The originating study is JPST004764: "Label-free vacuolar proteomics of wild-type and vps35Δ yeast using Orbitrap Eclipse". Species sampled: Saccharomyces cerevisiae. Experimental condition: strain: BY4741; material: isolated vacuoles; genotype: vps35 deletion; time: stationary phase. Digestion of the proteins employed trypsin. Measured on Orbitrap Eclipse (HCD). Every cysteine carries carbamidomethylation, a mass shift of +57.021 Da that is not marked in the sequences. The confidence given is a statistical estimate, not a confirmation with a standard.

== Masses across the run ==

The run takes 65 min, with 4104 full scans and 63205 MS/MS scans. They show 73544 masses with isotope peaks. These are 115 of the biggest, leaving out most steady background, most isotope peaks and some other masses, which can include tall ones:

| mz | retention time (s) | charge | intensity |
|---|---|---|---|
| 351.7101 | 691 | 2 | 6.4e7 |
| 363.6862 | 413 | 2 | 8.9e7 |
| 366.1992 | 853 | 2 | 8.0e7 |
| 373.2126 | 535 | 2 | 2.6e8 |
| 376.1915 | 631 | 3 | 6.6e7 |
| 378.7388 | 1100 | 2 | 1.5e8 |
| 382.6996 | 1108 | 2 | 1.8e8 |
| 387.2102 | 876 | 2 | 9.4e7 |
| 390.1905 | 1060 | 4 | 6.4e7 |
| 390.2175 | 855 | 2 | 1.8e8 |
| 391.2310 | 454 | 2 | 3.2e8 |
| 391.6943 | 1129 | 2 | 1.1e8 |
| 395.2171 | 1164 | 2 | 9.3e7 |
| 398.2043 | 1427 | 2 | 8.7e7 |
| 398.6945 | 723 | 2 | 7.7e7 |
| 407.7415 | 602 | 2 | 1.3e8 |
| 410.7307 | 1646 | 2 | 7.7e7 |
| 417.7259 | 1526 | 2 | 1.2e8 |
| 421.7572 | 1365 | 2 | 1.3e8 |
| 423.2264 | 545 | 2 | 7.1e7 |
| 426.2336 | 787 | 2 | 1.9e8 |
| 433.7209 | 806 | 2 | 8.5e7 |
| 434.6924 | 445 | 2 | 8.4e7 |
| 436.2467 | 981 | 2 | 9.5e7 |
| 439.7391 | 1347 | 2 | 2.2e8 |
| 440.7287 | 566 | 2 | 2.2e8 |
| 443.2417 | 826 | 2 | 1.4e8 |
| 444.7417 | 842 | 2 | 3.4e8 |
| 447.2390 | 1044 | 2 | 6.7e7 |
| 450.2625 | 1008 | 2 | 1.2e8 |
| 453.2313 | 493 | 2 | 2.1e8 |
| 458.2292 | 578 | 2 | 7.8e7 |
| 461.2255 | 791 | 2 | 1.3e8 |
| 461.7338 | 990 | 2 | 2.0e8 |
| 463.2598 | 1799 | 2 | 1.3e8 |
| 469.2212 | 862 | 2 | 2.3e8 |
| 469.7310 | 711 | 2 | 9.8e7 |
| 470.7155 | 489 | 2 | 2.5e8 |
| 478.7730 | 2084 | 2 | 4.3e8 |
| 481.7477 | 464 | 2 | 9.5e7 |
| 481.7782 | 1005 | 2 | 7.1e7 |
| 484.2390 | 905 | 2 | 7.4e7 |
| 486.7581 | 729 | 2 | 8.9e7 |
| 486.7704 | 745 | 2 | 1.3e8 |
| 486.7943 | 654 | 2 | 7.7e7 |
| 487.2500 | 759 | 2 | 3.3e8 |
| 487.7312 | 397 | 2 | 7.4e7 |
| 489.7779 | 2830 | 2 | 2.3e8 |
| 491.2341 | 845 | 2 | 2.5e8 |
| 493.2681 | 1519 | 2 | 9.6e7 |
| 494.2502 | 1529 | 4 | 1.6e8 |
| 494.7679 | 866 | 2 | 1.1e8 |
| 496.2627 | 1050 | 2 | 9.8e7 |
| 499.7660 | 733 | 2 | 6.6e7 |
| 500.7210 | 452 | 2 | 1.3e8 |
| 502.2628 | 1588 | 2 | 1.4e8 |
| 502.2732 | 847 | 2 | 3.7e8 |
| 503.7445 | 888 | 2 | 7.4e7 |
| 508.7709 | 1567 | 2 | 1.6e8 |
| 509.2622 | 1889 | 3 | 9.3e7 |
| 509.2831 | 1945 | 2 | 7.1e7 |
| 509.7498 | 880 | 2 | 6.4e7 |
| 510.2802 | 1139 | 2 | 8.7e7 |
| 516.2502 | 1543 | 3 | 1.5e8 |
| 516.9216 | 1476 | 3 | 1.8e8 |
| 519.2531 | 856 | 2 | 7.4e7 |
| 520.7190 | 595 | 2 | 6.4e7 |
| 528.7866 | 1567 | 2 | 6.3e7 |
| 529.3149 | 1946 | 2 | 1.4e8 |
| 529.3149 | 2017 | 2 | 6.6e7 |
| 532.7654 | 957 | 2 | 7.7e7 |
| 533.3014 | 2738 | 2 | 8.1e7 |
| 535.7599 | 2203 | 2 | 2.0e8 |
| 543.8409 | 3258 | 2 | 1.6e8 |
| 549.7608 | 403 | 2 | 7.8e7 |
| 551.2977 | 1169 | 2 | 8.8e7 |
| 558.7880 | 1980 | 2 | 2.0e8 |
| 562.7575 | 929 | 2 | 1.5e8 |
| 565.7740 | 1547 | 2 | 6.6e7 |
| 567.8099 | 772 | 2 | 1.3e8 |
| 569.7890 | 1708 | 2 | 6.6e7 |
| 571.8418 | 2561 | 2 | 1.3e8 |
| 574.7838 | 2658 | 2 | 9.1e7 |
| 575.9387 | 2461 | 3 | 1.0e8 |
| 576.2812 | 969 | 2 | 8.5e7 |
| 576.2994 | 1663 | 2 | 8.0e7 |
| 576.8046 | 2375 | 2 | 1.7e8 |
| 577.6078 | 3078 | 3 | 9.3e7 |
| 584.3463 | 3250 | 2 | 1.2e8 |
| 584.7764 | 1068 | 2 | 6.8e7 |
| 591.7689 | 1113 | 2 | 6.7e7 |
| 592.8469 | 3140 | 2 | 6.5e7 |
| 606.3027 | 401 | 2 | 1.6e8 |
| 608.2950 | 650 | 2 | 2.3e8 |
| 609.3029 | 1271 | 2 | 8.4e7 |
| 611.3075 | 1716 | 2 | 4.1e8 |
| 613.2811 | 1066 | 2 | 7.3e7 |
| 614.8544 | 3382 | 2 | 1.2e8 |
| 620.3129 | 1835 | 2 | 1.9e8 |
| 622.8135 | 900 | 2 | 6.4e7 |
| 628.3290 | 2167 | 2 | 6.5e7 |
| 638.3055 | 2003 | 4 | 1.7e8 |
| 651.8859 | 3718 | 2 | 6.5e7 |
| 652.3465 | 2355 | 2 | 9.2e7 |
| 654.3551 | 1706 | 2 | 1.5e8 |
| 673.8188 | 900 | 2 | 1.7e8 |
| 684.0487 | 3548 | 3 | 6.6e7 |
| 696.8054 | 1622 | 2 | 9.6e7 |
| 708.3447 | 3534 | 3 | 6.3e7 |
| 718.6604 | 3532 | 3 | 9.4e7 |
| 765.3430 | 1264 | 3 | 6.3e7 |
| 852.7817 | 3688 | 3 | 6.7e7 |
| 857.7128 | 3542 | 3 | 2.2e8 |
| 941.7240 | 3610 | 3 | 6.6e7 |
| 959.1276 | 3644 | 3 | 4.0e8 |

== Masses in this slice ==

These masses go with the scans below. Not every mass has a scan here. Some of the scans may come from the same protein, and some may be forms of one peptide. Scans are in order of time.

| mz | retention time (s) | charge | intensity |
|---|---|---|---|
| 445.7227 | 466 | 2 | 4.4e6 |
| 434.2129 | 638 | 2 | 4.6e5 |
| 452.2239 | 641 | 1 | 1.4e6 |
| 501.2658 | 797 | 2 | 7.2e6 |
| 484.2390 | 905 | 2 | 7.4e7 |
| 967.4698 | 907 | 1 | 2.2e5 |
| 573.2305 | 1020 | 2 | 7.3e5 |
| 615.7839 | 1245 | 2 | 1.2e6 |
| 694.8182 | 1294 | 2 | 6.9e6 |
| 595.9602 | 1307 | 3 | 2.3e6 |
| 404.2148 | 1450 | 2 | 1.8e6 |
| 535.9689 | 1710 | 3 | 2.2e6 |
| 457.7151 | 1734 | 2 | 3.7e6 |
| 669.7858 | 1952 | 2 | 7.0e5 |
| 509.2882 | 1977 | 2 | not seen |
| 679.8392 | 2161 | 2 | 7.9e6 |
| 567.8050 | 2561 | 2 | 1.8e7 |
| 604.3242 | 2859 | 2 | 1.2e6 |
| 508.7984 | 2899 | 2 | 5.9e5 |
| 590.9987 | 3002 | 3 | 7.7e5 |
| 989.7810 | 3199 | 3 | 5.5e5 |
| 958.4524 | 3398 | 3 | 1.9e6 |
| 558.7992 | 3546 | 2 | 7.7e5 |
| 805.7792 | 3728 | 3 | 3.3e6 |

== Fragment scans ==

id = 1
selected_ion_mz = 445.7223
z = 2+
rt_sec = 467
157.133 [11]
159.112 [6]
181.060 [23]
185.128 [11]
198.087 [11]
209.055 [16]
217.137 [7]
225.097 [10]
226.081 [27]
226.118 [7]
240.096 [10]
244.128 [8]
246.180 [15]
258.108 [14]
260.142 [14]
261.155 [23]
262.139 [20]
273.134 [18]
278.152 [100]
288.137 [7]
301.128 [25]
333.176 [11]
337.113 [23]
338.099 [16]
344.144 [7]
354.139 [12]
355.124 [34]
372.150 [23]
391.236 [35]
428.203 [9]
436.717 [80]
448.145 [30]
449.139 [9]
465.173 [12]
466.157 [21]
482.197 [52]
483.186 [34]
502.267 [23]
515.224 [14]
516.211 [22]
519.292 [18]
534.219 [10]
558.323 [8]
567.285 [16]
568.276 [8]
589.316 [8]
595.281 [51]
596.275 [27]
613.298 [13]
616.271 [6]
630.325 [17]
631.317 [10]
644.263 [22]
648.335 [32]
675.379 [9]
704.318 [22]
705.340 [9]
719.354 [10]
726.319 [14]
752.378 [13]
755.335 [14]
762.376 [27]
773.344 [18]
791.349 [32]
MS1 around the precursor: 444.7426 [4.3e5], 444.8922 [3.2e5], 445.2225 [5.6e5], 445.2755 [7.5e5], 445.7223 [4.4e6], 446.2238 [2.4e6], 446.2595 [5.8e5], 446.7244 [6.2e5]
Candidates, best first:
  QNEQIMK	confident
From: Protein DOP1 (DOP1, Q03921)
What each peak is: 278.152 -> y(2) | 391.236 -> y(3) | 519.292 -> y(4) | 648.335 -> y(5) | 762.376 -> y(6) | 372.150 -> b(3) | 613.298 -> b(5) | 260.142 -> y(2)-H2O | 502.267 -> y(4)-NH3 | 630.325 -> y(5)-H2O | 631.317 -> y(5)-NH3 | 225.097 -> b(2)-H2O | 226.081 -> b(2)-NH3 | 354.139 -> b(3)-H2O | 355.124 -> b(3)-NH3 | 482.197 -> b(4)-H2O | 483.186 -> b(4)-NH3 | 595.281 -> b(5)-H2O | 726.319 -> b(6)-H2O | 436.717 -> prec-H2O^2+ | 240.096 -> internal-EQ-H2O | 258.108 -> internal-EQ

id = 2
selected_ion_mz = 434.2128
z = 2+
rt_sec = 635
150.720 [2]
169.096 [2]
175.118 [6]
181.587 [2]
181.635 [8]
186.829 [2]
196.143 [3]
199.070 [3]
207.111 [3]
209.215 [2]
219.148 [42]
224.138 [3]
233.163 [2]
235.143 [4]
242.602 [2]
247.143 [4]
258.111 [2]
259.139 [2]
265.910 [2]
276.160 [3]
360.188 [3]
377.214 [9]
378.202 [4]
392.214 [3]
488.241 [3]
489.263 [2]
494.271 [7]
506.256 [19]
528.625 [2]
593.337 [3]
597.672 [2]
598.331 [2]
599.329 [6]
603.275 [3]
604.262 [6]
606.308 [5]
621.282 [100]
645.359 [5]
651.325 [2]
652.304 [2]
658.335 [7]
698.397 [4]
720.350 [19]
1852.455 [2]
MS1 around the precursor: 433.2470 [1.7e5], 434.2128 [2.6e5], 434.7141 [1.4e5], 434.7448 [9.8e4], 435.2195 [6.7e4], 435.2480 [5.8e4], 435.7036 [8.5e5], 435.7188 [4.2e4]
Candidates, best first:
  FVDETTR	confident
From: Phosphatidylinositol transfer protein SFH5 (SFH5, P47008)
What each peak is: 175.118 -> y(1) | 377.214 -> y(3) | 506.256 -> y(4) | 621.282 -> y(5) | 720.350 -> y(6) | 247.143 -> b(2) | 259.139 -> y(2)-NH3 | 360.188 -> y(3)-NH3 | 488.241 -> y(4)-H2O | 603.275 -> y(5)-H2O | 604.262 -> y(5)-NH3 | 219.148 -> a(2)

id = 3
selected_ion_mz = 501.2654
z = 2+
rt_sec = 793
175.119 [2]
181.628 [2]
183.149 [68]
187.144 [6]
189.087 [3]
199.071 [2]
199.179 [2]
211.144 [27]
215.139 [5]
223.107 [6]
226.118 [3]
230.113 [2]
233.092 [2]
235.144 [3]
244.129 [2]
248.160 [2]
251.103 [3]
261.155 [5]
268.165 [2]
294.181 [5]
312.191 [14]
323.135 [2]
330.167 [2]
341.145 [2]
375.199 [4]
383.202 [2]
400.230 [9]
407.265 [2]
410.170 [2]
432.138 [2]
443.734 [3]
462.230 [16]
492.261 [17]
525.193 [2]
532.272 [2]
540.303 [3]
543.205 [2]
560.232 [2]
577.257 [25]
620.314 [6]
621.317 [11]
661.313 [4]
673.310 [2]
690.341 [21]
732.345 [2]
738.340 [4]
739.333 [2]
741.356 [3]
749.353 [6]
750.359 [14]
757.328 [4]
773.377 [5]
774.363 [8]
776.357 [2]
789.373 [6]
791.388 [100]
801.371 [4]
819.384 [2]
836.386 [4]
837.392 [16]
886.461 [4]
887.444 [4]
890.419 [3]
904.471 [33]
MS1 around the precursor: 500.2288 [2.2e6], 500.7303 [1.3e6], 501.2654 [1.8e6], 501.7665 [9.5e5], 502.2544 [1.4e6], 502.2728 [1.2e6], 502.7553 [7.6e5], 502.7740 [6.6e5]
Candidates, best first:
  PLTIDSNNK	confident
From: Protein DOP1 (DOP1, Q03921)
What each peak is: 261.155 -> y(2) | 375.199 -> y(3) | 462.230 -> y(4) | 577.257 -> y(5) | 690.341 -> y(6) | 791.388 -> y(7) | 904.471 -> y(8) | 211.144 -> b(2) | 312.191 -> b(3) | 540.303 -> b(5) | 244.129 -> y(2)-NH3 | 223.107 -> y(4)-NH3^2+ | 560.232 -> y(5)-NH3 | 673.310 -> y(6)-NH3 | 773.377 -> y(7)-H2O | 774.363 -> y(7)-NH3 | 886.461 -> y(8)-H2O | 887.444 -> y(8)-NH3 | 443.734 -> y(8)-H2O^2+ | 294.181 -> b(3)-H2O | 407.265 -> b(4)-H2O | 183.149 -> a(2) | 492.261 -> prec-H2O^2+ | 187.144 -> internal-LT-CO | 215.139 -> internal-LT | 330.167 -> internal-TID

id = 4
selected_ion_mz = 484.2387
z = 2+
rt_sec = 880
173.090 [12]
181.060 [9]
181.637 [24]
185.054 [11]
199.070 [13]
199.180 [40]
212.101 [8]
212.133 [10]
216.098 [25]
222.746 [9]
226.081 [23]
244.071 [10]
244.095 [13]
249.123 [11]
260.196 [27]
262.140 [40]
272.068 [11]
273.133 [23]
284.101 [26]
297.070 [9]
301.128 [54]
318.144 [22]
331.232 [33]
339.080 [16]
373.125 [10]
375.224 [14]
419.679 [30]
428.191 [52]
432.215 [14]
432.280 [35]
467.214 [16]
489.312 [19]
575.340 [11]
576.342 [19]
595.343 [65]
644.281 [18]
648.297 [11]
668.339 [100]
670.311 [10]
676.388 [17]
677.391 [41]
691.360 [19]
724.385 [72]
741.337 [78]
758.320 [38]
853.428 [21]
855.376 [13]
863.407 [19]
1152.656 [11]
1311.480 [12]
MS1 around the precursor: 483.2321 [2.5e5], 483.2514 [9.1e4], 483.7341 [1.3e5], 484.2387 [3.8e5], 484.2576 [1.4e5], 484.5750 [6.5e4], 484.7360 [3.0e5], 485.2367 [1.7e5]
Candidates, best first:
  NEEYTALK	confident
From: Dolichyl-phosphate-mannose--protein mannosyltransferase 6 (PMT6, P42934)
What each peak is: 260.196 -> y(2) | 331.232 -> y(3) | 432.280 -> y(4) | 595.343 -> y(5) | 724.385 -> y(6) | 853.428 -> y(7) | 244.095 -> b(2) | 226.081 -> b(2)-H2O | 216.098 -> a(2)

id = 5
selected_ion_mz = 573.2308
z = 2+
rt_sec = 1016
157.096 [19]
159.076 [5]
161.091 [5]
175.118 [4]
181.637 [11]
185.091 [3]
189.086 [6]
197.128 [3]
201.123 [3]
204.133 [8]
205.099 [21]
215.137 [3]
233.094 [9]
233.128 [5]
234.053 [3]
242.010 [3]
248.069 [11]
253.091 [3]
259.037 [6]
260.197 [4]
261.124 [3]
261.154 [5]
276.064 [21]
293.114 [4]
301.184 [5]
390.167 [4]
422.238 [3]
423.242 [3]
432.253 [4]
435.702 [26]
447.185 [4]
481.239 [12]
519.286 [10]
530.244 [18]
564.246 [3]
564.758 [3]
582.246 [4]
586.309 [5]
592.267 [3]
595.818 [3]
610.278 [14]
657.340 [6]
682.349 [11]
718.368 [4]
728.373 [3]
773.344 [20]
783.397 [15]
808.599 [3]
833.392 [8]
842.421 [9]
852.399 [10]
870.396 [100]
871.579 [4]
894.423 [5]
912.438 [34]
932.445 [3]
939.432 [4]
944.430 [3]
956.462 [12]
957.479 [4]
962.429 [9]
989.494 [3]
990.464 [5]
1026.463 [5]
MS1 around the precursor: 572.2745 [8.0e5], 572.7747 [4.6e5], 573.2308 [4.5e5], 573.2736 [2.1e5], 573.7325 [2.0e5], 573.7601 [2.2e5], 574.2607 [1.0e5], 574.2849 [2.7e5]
Candidates, best first:
  DCPYEGYGGK	confident
From: Phosphatidylinositol transfer protein SFH5 (SFH5, P47008)
What each peak is: 204.133 -> y(2) | 261.154 -> y(3) | 481.239 -> y(5) | 610.278 -> y(6) | 773.344 -> y(7) | 870.396 -> y(8) | 435.702 -> y(8)^2+ | 276.064 -> b(2) | 592.267 -> y(6)-H2O | 248.069 -> a(2) | 233.128 -> internal-PY-CO | 261.124 -> internal-PY | 293.114 -> internal-YE | 390.167 -> internal-PYE | 447.185 -> internal-PYEG
Apparently also in the isolation window: TMETYSGVTR/2 at m/z 572.77, with 175.118 -> y(1) | 233.094 -> b(2) | 432.253 -> y(4) | 519.286 -> y(5) | 682.349 -> y(6) | 783.397 -> y(7) | 912.438 -> y(8)

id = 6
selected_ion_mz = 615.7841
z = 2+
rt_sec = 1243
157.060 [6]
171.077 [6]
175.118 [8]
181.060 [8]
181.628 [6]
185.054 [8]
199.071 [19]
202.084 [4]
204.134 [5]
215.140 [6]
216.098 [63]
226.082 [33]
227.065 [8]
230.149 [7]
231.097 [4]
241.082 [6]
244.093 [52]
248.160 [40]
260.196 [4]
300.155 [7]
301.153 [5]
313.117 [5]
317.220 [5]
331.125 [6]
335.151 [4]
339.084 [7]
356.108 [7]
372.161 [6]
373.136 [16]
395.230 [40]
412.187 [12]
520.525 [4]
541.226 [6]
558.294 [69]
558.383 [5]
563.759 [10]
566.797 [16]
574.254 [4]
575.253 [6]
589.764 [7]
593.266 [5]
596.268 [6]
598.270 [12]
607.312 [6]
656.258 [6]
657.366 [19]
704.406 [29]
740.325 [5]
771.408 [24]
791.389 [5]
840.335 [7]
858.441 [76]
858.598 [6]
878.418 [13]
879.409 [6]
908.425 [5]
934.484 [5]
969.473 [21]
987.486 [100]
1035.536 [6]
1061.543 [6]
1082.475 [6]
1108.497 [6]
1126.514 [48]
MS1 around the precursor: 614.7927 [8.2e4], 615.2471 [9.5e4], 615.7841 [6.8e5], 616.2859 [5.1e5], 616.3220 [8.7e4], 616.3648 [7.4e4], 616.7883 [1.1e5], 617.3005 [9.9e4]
Candidates, best first:
  NEESNVYFTK	confident
From: Protein DOP1 (DOP1, Q03921)
What each peak is: 248.160 -> y(2) | 395.230 -> y(3) | 558.294 -> y(4) | 657.366 -> y(5) | 771.408 -> y(6) | 858.441 -> y(7) | 987.486 -> y(8) | 244.093 -> b(2) | 373.136 -> b(3) | 230.149 -> y(2)-H2O | 969.473 -> y(8)-H2O | 226.082 -> b(2)-H2O | 227.065 -> b(2)-NH3 | 356.108 -> b(3)-NH3 | 656.258 -> b(6)-NH3 | 216.098 -> a(2) | 202.084 -> internal-SN | 301.153 -> internal-SNV | 313.117 -> internal-ESN-H2O | 331.125 -> internal-ESN | 412.187 -> internal-YFT

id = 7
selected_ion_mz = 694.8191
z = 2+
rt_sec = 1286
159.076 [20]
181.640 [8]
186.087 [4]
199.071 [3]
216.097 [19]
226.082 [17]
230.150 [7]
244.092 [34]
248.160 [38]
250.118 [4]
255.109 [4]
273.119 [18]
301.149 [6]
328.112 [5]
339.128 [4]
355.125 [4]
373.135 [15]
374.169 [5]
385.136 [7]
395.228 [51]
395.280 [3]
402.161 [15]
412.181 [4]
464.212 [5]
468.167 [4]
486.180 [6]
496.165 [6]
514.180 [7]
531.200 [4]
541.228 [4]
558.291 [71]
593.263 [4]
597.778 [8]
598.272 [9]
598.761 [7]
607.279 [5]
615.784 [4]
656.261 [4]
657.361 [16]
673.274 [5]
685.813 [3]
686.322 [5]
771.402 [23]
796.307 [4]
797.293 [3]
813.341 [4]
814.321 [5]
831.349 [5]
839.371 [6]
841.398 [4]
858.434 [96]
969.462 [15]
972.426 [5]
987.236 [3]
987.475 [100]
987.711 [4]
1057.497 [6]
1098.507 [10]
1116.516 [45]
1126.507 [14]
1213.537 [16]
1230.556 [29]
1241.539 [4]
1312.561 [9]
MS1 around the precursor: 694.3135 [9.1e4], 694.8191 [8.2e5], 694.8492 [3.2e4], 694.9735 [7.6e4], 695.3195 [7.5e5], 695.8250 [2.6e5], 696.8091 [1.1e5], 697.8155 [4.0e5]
Compared with scan 6, this peptide measures about 158.07 Da heavier. Recurring here: that scan's y(2), y(3), y(4), y(5), y(6), y(7) and y(8). Shifted by that mass: scan 6's b(2) to 402.161 (b(4) here), b(3) to 531.200 (b(5) here).
Candidates, best first:
  SANEESNVYFTK	confident
From: Protein DOP1 (DOP1, Q03921)
What each peak is: 248.160 -> y(2) | 395.228 -> y(3) | 558.291 -> y(4) | 657.361 -> y(5) | 771.402 -> y(6) | 858.434 -> y(7) | 987.475 -> y(8) | 1116.516 -> y(9) | 1230.556 -> y(10) | 615.784 -> y(10)^2+ | 159.076 -> b(2) | 273.119 -> b(3) | 402.161 -> b(4) | 531.200 -> b(5) | 831.349 -> b(8) | 230.150 -> y(2)-H2O | 969.462 -> y(8)-H2O | 1098.507 -> y(9)-H2O | 1213.537 -> y(10)-NH3 | 255.109 -> b(3)-H2O | 385.136 -> b(4)-NH3 | 514.180 -> b(5)-NH3 | 813.341 -> b(8)-H2O | 814.321 -> b(8)-NH3 | 374.169 -> a(4) | 685.813 -> prec-H2O^2+ | 186.087 -> internal-AN | 216.097 -> internal-NE-CO | 226.082 -> internal-NE-H2O | 244.092 -> internal-NE | 301.149 -> internal-SNV | 355.125 -> internal-NEE-H2O | 373.135 -> internal-NEE | 464.212 -> internal-SNVY

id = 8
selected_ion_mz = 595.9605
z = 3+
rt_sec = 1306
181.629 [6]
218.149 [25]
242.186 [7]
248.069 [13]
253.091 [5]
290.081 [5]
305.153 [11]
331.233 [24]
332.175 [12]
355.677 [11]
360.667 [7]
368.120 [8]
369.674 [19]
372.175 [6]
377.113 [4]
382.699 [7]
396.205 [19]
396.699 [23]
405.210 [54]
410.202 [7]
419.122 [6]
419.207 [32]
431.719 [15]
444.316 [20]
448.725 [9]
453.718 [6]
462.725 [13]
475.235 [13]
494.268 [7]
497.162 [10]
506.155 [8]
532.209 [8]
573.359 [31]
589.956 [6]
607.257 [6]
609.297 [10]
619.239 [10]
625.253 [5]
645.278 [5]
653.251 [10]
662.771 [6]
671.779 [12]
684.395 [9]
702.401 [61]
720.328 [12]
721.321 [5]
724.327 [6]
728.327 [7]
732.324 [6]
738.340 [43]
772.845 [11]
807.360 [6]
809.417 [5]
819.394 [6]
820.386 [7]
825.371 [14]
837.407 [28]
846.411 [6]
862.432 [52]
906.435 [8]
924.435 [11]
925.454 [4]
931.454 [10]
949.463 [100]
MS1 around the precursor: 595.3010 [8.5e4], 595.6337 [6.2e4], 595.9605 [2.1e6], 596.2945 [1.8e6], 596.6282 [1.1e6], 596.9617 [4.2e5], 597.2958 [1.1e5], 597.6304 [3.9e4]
Candidates, best first:
  LKHDDEVSCEELLAK	confident
From: Protein DOP1 (DOP1, Q03921)
What each peak is: 218.149 -> y(2) | 331.233 -> y(3) | 444.316 -> y(4) | 573.359 -> y(5) | 702.401 -> y(6) | 862.432 -> y(7) | 431.719 -> y(7)^2+ | 949.463 -> y(8) | 475.235 -> y(8)^2+ | 772.845 -> y(13)^2+ | 242.186 -> b(2) | 494.268 -> b(4) | 609.297 -> b(5) | 305.153 -> b(5)^2+ | 738.340 -> b(6) | 369.674 -> b(6)^2+ | 837.407 -> b(7) | 419.207 -> b(7)^2+ | 924.435 -> b(8) | 462.725 -> b(8)^2+ | 607.257 -> b(10)^2+ | 671.779 -> b(11)^2+ | 728.327 -> b(12)^2+ | 820.386 -> b(14)^2+ | 684.395 -> y(6)-H2O | 931.454 -> y(8)-H2O | 720.328 -> b(6)-H2O | 360.667 -> b(6)-H2O^2+ | 819.394 -> b(7)-H2O | 410.202 -> b(7)-H2O^2+ | 906.435 -> b(8)-H2O | 453.718 -> b(8)-H2O^2+ | 662.771 -> b(11)-H2O^2+ | 809.417 -> a(7) | 589.956 -> prec-H2O^3+ | 248.069 -> internal-SC | 253.091 -> internal-HD | 290.081 -> internal-CE | 368.120 -> internal-HDD | 372.175 -> internal-EEL | 377.113 -> internal-SCE | 419.122 -> internal-CEE | 497.162 -> internal-HDDE | 506.155 -> internal-SCEE | 532.209 -> internal-CEEL

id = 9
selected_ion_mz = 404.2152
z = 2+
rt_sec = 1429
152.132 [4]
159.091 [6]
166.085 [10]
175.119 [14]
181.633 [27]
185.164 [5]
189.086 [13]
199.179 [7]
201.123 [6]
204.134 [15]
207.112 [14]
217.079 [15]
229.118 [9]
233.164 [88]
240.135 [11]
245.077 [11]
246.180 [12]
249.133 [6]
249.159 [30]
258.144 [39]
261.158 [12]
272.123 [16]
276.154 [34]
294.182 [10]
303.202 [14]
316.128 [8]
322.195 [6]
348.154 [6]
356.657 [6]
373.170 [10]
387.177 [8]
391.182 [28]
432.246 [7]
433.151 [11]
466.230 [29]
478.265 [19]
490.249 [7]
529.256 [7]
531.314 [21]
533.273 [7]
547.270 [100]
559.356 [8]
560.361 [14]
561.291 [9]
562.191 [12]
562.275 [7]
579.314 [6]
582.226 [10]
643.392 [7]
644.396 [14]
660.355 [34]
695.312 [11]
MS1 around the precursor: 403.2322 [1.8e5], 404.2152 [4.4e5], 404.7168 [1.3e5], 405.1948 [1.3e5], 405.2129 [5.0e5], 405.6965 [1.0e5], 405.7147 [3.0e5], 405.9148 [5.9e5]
Candidates, best first:
  FLGVDEK	confident
From: Ribosomal RNA-processing protein 17 (RRP17, Q04031)
What each peak is: 276.154 -> y(2) | 391.182 -> y(3) | 490.249 -> y(4) | 547.270 -> y(5) | 660.355 -> y(6) | 261.158 -> b(2) | 258.144 -> y(2)-H2O | 373.170 -> y(3)-H2O | 529.256 -> y(5)-H2O | 233.164 -> a(2) | 217.079 -> internal-DE-CO | 245.077 -> internal-DE | 272.123 -> internal-GVD

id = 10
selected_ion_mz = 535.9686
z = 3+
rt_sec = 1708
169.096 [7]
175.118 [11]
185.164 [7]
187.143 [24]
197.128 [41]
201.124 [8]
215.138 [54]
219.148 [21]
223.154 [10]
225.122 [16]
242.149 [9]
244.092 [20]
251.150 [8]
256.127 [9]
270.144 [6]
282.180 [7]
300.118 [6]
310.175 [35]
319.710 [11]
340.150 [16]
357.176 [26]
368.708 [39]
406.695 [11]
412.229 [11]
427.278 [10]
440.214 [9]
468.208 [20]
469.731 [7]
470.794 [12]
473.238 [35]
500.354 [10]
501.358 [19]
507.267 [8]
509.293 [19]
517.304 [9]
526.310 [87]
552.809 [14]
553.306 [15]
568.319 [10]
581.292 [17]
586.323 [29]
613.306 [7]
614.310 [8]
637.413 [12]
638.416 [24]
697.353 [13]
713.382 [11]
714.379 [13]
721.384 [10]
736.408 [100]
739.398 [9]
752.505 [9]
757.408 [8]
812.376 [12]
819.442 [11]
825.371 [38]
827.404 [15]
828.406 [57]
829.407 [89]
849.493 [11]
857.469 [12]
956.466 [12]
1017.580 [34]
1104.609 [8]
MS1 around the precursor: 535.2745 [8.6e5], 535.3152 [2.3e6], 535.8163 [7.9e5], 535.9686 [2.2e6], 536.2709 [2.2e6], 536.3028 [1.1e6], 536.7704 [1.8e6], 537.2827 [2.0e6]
Candidates, best first:
  LTSSLSPALPAGVHQK	fairly confident
From: Protein DOP1 (DOP1, Q03921)
What each peak is: 412.229 -> y(3) | 568.319 -> y(5) | 736.408 -> y(7) | 368.708 -> y(7)^2+ | 849.493 -> y(8) | 1017.580 -> y(10) | 509.293 -> y(10)^2+ | 1104.609 -> y(11) | 552.809 -> y(11)^2+ | 215.138 -> b(2) | 757.408 -> b(8) | 197.128 -> b(2)-H2O | 739.398 -> b(8)-H2O | 721.384 -> b(15)-H2O^2+ | 187.143 -> a(2) | 256.127 -> internal-SPA | 282.180 -> internal-PAL | 553.306 -> y(11)^2+ isotope

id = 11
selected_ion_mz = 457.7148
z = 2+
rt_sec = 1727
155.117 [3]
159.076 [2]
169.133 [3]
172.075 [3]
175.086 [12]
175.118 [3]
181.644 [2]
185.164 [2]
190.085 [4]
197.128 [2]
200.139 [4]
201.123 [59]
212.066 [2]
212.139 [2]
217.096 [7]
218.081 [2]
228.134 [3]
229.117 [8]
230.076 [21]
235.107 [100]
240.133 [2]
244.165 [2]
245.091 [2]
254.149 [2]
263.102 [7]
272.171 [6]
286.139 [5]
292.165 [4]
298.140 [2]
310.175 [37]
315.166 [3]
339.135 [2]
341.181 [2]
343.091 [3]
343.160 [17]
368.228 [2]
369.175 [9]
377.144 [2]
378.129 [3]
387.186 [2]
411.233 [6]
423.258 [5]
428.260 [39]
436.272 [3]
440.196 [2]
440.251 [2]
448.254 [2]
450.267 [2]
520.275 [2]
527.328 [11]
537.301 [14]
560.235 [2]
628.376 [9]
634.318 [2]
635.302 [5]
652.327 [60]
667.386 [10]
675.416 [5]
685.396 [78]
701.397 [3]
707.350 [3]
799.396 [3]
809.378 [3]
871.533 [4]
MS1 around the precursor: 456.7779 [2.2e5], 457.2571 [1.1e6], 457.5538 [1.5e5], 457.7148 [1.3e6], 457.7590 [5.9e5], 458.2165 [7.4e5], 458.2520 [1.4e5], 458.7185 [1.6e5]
Candidates, best first:
  DFDNIYK	confident
From: Protein DOP1 (DOP1, Q03921)
What each peak is: 310.175 -> y(2) | 423.258 -> y(3) | 537.301 -> y(4) | 652.327 -> y(5) | 799.396 -> y(6) | 263.102 -> b(2) | 378.129 -> b(3) | 292.165 -> y(2)-H2O | 520.275 -> y(4)-NH3 | 634.318 -> y(5)-H2O | 635.302 -> y(5)-NH3 | 245.091 -> b(2)-H2O | 235.107 -> a(2) | 343.160 -> internal-DNI | 377.144 -> internal-FDN

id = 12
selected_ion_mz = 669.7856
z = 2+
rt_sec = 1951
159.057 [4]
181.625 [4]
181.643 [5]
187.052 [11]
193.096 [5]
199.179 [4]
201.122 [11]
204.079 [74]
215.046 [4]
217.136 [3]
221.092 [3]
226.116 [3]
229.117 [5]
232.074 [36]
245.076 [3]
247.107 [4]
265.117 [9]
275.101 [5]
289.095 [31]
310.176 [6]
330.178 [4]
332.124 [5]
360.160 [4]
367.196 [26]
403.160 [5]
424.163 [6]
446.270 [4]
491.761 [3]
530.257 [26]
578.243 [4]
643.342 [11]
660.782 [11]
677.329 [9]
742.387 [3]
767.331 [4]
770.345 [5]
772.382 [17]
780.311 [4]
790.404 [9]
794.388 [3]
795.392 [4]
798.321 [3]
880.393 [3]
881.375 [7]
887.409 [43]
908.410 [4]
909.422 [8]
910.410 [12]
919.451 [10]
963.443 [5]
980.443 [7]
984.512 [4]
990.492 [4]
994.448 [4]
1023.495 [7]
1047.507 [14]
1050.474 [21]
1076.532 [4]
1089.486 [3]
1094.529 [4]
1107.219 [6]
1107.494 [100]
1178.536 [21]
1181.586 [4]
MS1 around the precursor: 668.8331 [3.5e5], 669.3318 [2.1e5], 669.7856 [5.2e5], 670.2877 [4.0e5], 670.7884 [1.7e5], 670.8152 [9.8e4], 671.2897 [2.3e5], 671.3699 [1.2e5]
Candidates, best first:
  CAGYDELYGYK	confident
From: Phosphatidylinositol transfer protein SFH5 (SFH5, P47008)
What each peak is: 310.176 -> y(2) | 367.196 -> y(3) | 530.257 -> y(4) | 643.342 -> y(5) | 772.382 -> y(6) | 887.409 -> y(7) | 1050.474 -> y(8) | 1107.494 -> y(9) | 1178.536 -> y(10) | 232.074 -> b(2) | 289.095 -> b(3) | 1089.486 -> y(9)-H2O | 204.079 -> a(2) | 660.782 -> prec-H2O^2+ | 193.096 -> internal-GY-CO | 221.092 -> internal-GY | 245.076 -> internal-DE

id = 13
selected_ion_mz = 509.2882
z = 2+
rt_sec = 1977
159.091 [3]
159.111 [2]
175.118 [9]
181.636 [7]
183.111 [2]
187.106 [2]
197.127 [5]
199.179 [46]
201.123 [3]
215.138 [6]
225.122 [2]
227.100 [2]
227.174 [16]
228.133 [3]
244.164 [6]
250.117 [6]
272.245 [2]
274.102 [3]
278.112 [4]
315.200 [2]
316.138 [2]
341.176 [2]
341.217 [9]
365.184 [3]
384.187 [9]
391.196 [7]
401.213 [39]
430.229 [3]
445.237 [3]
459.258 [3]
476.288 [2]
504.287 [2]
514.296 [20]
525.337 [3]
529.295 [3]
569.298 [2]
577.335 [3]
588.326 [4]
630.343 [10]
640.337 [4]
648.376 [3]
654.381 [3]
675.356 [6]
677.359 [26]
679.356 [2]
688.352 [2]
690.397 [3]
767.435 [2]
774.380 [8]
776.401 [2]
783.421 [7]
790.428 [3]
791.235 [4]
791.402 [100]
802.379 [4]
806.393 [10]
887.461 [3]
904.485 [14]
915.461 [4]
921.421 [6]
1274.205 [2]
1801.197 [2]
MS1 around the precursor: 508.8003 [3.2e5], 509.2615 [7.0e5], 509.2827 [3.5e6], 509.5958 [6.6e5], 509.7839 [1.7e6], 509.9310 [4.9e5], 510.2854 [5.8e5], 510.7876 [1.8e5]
Candidates, best first:
  LLNYIPER	confident
From: Protein DOP1 (DOP1, Q03921)
What each peak is: 175.118 -> y(1) | 401.213 -> y(3) | 514.296 -> y(4) | 677.359 -> y(5) | 791.402 -> y(6) | 904.485 -> y(7) | 227.174 -> b(2) | 341.217 -> b(3) | 384.187 -> y(3)-NH3 | 774.380 -> y(6)-NH3 | 887.461 -> y(7)-NH3 | 199.179 -> a(2) | 227.100 -> internal-PE | 228.133 -> internal-LN | 250.117 -> internal-NY-CO | 278.112 -> internal-NY | 391.196 -> internal-LNY

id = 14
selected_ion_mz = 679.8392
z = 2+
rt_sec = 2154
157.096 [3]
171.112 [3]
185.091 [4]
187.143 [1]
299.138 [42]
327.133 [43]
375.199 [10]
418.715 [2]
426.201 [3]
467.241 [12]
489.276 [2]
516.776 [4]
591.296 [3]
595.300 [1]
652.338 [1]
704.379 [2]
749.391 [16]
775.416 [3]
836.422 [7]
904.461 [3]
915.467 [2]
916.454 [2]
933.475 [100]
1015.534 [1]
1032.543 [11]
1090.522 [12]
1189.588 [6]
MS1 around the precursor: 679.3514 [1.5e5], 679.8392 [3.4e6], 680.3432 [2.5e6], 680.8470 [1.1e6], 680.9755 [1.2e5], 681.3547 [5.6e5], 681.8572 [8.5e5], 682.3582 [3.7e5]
Candidates, best first:
  YYVPSPYQVSR	confident
From: Protein DOP1 (DOP1, Q03921)
What each peak is: 489.276 -> y(4) | 652.338 -> y(5) | 749.391 -> y(6) | 375.199 -> y(6)^2+ | 836.422 -> y(7) | 418.715 -> y(7)^2+ | 933.475 -> y(8) | 467.241 -> y(8)^2+ | 1032.543 -> y(9) | 516.776 -> y(9)^2+ | 327.133 -> b(2) | 426.201 -> b(3) | 915.467 -> y(8)-H2O | 916.454 -> y(8)-NH3 | 299.138 -> a(2) | 157.096 -> internal-PS-CO | 185.091 -> internal-PS

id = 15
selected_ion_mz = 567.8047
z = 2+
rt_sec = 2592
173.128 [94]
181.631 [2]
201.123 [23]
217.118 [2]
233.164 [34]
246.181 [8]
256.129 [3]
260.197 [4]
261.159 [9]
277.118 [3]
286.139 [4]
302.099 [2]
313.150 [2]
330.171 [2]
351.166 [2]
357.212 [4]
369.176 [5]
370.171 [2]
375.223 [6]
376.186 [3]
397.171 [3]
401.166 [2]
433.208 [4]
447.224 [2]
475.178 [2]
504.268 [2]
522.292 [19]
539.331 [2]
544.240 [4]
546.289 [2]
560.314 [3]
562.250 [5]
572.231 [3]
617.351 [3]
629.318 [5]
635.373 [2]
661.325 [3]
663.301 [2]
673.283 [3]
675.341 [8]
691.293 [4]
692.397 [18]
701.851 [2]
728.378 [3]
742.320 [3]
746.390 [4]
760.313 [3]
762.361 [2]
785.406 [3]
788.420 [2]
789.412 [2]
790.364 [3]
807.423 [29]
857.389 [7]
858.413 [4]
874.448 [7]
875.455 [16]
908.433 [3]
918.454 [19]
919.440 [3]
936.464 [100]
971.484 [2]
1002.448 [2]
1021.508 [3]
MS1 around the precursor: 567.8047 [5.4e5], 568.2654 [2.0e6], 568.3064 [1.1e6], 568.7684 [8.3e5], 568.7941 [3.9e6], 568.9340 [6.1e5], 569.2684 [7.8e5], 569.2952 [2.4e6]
Candidates, best first:
  LFQELEDIK	confident
From: Protein DOP1 (DOP1, Q03921)
What each peak is: 260.197 -> y(2) | 375.223 -> y(3) | 504.268 -> y(4) | 617.351 -> y(5) | 746.390 -> y(6) | 874.448 -> y(7) | 1021.508 -> y(8) | 261.159 -> b(2) | 357.212 -> y(3)-H2O | 728.378 -> y(6)-H2O | 233.164 -> a(2)

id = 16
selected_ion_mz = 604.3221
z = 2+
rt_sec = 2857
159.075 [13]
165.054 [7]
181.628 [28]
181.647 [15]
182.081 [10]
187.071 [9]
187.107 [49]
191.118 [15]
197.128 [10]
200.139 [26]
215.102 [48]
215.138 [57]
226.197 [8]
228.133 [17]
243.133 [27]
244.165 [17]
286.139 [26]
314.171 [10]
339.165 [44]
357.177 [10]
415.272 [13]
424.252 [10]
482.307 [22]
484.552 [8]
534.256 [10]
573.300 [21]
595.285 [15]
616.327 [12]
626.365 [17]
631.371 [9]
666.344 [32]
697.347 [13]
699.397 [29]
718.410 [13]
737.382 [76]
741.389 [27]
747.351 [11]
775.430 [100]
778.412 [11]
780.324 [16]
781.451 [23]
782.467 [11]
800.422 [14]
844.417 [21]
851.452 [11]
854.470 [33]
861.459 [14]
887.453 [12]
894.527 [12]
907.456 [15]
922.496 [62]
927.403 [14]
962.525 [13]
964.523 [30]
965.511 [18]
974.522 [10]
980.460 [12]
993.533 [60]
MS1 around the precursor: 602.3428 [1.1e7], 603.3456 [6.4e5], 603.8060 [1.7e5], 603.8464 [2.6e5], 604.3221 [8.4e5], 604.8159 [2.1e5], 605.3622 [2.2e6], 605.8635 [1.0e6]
Candidates, best first:
  DVAFGSELTIR	fairly confident
From: Dolichyl-phosphate-mannose--protein mannosyltransferase 6 (PMT6, P42934)
What each peak is: 631.371 -> y(5) | 718.410 -> y(6) | 775.430 -> y(7) | 922.496 -> y(8) | 993.533 -> y(9) | 215.102 -> b(2) | 286.139 -> b(3) | 187.107 -> a(2)

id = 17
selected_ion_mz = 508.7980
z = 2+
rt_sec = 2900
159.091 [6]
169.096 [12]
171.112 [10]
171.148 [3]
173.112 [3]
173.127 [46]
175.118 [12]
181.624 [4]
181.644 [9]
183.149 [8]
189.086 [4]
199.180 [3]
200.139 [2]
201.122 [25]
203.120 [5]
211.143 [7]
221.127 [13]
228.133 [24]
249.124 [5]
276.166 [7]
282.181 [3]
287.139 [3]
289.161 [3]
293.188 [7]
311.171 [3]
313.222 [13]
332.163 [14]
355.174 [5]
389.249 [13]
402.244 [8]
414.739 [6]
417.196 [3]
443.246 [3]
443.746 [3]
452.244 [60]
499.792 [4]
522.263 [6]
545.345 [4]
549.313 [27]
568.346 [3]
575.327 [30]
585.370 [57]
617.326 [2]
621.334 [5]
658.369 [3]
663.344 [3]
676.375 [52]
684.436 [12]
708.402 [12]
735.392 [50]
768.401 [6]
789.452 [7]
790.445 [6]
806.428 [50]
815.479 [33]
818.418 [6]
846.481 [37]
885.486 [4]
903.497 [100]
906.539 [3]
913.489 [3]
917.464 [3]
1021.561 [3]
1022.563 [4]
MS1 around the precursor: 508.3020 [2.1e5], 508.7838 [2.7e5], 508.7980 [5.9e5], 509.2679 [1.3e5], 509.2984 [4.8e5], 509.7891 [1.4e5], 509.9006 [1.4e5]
Candidates, best first:
  LGGLTWLTR	confident
From: Protein DOP1 (DOP1, Q03921)
What each peak is: 175.118 -> y(1) | 276.166 -> y(2) | 389.249 -> y(3) | 575.327 -> y(4) | 676.375 -> y(5) | 789.452 -> y(6) | 846.481 -> y(7) | 903.497 -> y(8) | 171.112 -> b(2) | 228.133 -> b(3) | 658.369 -> y(5)-H2O | 414.739 -> y(7)-H2O^2+ | 885.486 -> y(8)-H2O | 443.246 -> y(8)-H2O^2+ | 443.746 -> y(8)-NH3^2+ | 200.139 -> a(3) | 499.792 -> prec-H2O^2+ | 159.091 -> imm. W

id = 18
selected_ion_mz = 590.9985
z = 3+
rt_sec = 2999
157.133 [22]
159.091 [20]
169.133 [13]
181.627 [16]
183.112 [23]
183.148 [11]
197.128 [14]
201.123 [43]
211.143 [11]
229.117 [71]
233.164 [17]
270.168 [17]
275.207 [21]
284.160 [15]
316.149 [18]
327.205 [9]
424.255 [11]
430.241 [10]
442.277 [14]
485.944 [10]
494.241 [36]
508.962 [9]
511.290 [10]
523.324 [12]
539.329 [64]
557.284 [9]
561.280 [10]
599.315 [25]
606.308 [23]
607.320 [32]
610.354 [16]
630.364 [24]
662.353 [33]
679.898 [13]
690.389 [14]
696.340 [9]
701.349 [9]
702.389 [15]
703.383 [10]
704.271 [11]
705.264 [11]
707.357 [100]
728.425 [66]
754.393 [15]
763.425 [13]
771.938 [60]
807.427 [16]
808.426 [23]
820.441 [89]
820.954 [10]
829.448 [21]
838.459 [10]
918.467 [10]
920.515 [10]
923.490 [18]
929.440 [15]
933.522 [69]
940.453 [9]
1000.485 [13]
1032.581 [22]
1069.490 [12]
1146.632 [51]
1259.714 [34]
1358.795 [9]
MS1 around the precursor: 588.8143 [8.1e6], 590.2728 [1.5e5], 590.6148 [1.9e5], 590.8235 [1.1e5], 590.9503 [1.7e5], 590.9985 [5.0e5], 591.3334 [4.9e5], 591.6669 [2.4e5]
Candidates, best first:
  LDSPVLNVLITSEDKK	confident
From: Protein DOP1 (DOP1, Q03921)
What each peak is: 275.207 -> y(2) | 606.308 -> y(5) | 707.357 -> y(6) | 820.441 -> y(7) | 933.522 -> y(8) | 1032.581 -> y(9) | 1146.632 -> y(10) | 1259.714 -> y(11) | 630.364 -> y(11)^2+ | 1358.795 -> y(12) | 679.898 -> y(12)^2+ | 728.425 -> y(13)^2+ | 771.938 -> y(14)^2+ | 829.448 -> y(15)^2+ | 229.117 -> b(2) | 316.149 -> b(3) | 838.459 -> b(8) | 763.425 -> y(14)-NH3^2+ | 201.123 -> a(2) | 169.133 -> internal-PV-CO | 197.128 -> internal-PV | 284.160 -> internal-SPV | 424.255 -> internal-PVLN | 523.324 -> internal-PVLNV

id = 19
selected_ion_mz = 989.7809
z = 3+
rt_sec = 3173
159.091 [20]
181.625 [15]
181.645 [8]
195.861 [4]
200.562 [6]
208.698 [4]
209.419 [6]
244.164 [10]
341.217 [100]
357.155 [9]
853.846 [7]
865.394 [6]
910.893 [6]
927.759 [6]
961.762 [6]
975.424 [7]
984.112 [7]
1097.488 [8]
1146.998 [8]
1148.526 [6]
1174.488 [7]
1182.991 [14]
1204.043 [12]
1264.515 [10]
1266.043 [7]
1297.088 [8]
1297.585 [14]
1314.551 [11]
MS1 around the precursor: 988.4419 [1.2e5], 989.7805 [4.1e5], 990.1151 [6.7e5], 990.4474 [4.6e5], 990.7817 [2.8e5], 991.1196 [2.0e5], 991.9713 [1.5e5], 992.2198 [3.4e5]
Candidates, best first:
  STWWNVEDHWNHNLETAEDYVPPK	fairly confident
From: Dolichyl-phosphate-mannose--protein mannosyltransferase 6 (PMT6, P42934)
What each peak is: 244.164 -> y(2) | 341.217 -> y(3) | 1148.526 -> y(10) | 1097.488 -> y(18)^2+ | 1204.043 -> y(20)^2+ | 1297.088 -> y(21)^2+ | 853.846 -> b(13)^2+ | 1182.991 -> b(19)^2+ | 1264.515 -> b(20)^2+ | 357.155 -> b(3)-H2O | 1174.488 -> b(19)-NH3^2+ | 984.112 -> prec-NH3^3+ | 159.091 -> imm. W | 1297.585 -> y(21)^2+ isotope

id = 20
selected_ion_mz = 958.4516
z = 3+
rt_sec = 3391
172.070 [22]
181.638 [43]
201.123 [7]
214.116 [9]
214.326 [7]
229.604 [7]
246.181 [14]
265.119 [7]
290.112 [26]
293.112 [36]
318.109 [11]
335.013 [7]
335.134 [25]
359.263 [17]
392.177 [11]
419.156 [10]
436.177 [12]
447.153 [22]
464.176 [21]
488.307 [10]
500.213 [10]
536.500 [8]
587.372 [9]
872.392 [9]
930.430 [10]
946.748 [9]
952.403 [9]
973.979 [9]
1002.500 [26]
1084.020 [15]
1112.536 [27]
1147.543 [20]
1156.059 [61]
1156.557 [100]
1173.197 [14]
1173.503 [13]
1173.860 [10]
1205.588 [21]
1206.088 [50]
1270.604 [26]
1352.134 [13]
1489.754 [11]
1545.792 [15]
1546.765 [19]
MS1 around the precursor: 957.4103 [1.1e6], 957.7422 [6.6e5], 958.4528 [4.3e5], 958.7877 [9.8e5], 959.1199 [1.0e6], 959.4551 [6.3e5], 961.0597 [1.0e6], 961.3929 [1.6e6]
Candidates, best first:
  GNYEVSGYGSQSVGDEKDDWIVEIVK	confident
From: Dolichyl-phosphate-mannose--protein mannosyltransferase 6 (PMT6, P42934)
What each peak is: 246.181 -> y(2) | 359.263 -> y(3) | 488.307 -> y(4) | 587.372 -> y(5) | 1545.792 -> y(13) | 973.979 -> y(17)^2+ | 1002.500 -> y(18)^2+ | 1084.020 -> y(19)^2+ | 1112.536 -> y(20)^2+ | 1156.059 -> y(21)^2+ | 1205.588 -> y(22)^2+ | 172.070 -> b(2) | 335.134 -> b(3) | 464.176 -> b(4) | 1147.543 -> y(21)-NH3^2+ | 318.109 -> b(3)-NH3 | 447.153 -> b(4)-NH3 | 265.119 -> internal-YE-CO | 293.112 -> internal-YE | 392.177 -> internal-YEV | 1156.557 -> y(21)^2+ isotope | 1206.088 -> y(22)^2+ isotope

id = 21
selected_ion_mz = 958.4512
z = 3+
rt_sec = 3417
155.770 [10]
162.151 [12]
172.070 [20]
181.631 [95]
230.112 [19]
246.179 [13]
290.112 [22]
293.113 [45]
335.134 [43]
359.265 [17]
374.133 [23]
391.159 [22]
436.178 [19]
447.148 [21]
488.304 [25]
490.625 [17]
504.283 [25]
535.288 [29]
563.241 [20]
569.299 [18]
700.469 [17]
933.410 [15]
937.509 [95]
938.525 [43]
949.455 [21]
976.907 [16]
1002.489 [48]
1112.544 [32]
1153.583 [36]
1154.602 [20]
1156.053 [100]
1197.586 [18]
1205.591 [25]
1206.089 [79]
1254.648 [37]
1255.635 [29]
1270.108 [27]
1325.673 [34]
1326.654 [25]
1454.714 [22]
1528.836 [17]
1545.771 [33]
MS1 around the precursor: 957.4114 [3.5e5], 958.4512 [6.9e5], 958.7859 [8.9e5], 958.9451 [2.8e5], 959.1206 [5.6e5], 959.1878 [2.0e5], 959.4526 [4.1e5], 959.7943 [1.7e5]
The same precursor as scan 20 and at about the same time. Shared peaks include scan 20's y(2), y(3), y(4), y(13), y(18)^2+, y(20)^2+, y(21)^2+ and y(22)^2+.
Candidates, best first:
  GNYEVSGYGSQSVGDEKDDWIVEIVK	fairly confident
From: Dolichyl-phosphate-mannose--protein mannosyltransferase 6 (PMT6, P42934)
What each peak is: 246.179 -> y(2) | 359.265 -> y(3) | 488.304 -> y(4) | 700.469 -> y(6) | 1545.771 -> y(13) | 1002.489 -> y(18)^2+ | 1112.544 -> y(20)^2+ | 1156.053 -> y(21)^2+ | 1205.591 -> y(22)^2+ | 1270.108 -> y(23)^2+ | 172.070 -> b(2) | 335.134 -> b(3) | 563.241 -> b(5) | 447.148 -> b(4)-NH3 | 436.178 -> internal-YGSQ

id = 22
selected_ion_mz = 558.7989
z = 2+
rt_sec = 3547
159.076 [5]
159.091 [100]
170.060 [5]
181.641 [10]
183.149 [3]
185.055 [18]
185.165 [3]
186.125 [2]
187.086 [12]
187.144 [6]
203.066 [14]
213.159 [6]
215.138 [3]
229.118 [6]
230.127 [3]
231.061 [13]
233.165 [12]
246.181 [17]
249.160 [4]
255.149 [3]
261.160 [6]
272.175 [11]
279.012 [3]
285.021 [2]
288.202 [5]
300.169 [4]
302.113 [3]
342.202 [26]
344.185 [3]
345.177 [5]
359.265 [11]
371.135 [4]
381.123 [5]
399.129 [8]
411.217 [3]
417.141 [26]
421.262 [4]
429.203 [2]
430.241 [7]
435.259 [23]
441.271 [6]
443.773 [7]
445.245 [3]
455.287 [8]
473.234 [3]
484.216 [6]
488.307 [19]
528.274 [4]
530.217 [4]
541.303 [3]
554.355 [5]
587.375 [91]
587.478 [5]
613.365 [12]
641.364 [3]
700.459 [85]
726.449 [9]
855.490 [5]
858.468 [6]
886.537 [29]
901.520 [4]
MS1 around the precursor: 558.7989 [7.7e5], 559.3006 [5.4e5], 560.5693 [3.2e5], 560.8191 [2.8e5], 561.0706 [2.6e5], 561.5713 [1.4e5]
Relative to scan 21, the neutral mass is about 1756.75 Da lighter. The peaks in common include scan 21's y(2), y(3), y(4) and y(6).
Candidates, best first:
  DDWIVEIVK	confident
From: Dolichyl-phosphate-mannose--protein mannosyltransferase 6 (PMT6, P42934)
What each peak is: 246.181 -> y(2) | 359.265 -> y(3) | 488.307 -> y(4) | 587.375 -> y(5) | 700.459 -> y(6) | 886.537 -> y(7) | 443.773 -> y(7)^2+ | 231.061 -> b(2) | 417.141 -> b(3) | 435.259 -> y(7)-NH3^2+ | 399.129 -> b(3)-H2O | 203.066 -> a(2) | 185.165 -> internal-IV-CO | 213.159 -> internal-IV | 229.118 -> internal-VE | 272.175 -> internal-WI-CO | 300.169 -> internal-WI | 302.113 -> internal-DW | 342.202 -> internal-IVE | 441.271 -> internal-VEIV | 455.287 -> internal-IVEI | 159.091 -> imm. W

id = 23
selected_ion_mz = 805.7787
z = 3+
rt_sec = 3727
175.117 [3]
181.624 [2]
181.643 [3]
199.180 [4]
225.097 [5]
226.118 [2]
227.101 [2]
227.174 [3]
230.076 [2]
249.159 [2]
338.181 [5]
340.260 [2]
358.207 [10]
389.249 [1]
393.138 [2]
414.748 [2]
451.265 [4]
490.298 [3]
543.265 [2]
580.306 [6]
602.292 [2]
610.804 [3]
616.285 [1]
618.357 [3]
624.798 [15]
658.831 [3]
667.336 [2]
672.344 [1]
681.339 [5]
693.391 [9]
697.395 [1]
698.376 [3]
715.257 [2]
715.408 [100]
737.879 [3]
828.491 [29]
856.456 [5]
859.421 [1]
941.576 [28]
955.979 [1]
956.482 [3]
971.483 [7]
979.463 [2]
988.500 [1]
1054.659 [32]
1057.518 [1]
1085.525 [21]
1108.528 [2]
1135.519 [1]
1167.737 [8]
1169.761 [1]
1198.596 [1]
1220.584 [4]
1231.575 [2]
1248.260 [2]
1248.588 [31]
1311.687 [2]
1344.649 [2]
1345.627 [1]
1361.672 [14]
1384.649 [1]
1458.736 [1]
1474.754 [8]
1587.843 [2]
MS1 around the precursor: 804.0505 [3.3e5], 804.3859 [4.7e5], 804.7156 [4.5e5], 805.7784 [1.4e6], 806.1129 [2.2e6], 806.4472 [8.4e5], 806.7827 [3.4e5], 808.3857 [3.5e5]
Candidates, best first:
  SHLIELYDNYILLLPQTTLR	confident
From: Protein DOP1 (DOP1, Q03921)
What each peak is: 175.117 -> y(1) | 389.249 -> y(3) | 490.298 -> y(4) | 618.357 -> y(5) | 715.408 -> y(6) | 358.207 -> y(6)^2+ | 828.491 -> y(7) | 414.748 -> y(7)^2+ | 941.576 -> y(8) | 1054.659 -> y(9) | 1167.737 -> y(10) | 225.097 -> b(2) | 338.181 -> b(3) | 451.265 -> b(4) | 580.306 -> b(5) | 693.391 -> b(6) | 856.456 -> b(7) | 971.483 -> b(8) | 1085.525 -> b(9) | 543.265 -> b(9)^2+ | 1248.588 -> b(10) | 624.798 -> b(10)^2+ | 1361.672 -> b(11) | 681.339 -> b(11)^2+ | 1474.754 -> b(12) | 737.879 -> b(12)^2+ | 1587.843 -> b(13) | 697.395 -> y(6)-H2O | 698.376 -> y(6)-NH3 | 616.285 -> b(10)-NH3^2+ | 1344.649 -> b(11)-NH3 | 1220.584 -> a(10) | 199.180 -> internal-LI-CO | 226.118 -> internal-PQ | 227.174 -> internal-LI | 230.076 -> internal-DN | 340.260 -> internal-ILL | 393.138 -> internal-YDN

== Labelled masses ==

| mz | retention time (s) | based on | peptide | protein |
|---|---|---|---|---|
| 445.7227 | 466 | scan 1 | QNEQIMK | DOP1 |
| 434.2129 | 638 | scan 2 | FVDETTR | SFH5 |
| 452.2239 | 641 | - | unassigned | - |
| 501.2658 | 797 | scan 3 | PLTIDSNNK | DOP1 |
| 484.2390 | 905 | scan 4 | NEEYTALK | PMT6 |
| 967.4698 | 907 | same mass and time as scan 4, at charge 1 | NEEYTALK | PMT6 |
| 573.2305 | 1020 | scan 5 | DCPYEGYGGK | SFH5 |
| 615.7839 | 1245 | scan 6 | NEESNVYFTK | DOP1 |
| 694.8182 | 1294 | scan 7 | SANEESNVYFTK | DOP1 |
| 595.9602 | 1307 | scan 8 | LKHDDEVSCEELLAK | DOP1 |
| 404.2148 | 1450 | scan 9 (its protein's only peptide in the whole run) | FLGVDEK | RRP17 (rests on one peptide) |
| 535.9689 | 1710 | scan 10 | LTSSLSPALPAGVHQK | DOP1 |
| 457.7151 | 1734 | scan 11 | DFDNIYK | DOP1 |
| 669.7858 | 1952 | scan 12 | CAGYDELYGYK | SFH5 |
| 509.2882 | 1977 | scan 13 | LLNYIPER | DOP1 |
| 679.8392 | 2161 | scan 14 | YYVPSPYQVSR | DOP1 |
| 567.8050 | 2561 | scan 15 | LFQELEDIK | DOP1 |
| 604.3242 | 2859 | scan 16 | DVAFGSELTIR | PMT6 |
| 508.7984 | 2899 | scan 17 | LGGLTWLTR | DOP1 |
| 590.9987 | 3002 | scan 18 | LDSPVLNVLITSEDKK | DOP1 |
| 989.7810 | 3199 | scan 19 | STWWNVEDHWNHNLETAEDYVPPK | PMT6 |
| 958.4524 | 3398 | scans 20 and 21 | GNYEVSGYGSQSVGDEKDDWIVEIVK | PMT6 |
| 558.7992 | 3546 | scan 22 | DDWIVEIVK | PMT6 |
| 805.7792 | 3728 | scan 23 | SHLIELYDNYILLLPQTTLR | DOP1 |

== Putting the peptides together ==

- Scans 1, 3, 6, 7, 8, 10, 11, 13, 14, 15, 17, 18 and 23: 13 peptides of Protein DOP1 (DOP1, Q03921). These scans cover residues 7-15, 67-77, 79-94, 135-154, 212-220, 311-326, 376-387, 444-450, 468-476, 517-523, 533-540 and 550-564 of its 1698 residues.
- Scans 2, 5 and 12: 3 peptides of Phosphatidylinositol transfer protein SFH5 (SFH5, P47008). These scans cover residues 27-37, 228-234 and 252-261 of its 294 residues.
- Scans 4, 16, 19, 20, 21 and 22: 5 peptides of Dolichyl-phosphate-mannose--protein mannosyltransferase 6 (PMT6, P42934). These scans cover residues 54-61, 342-352, 443-468 and 532-555 of its 759 residues.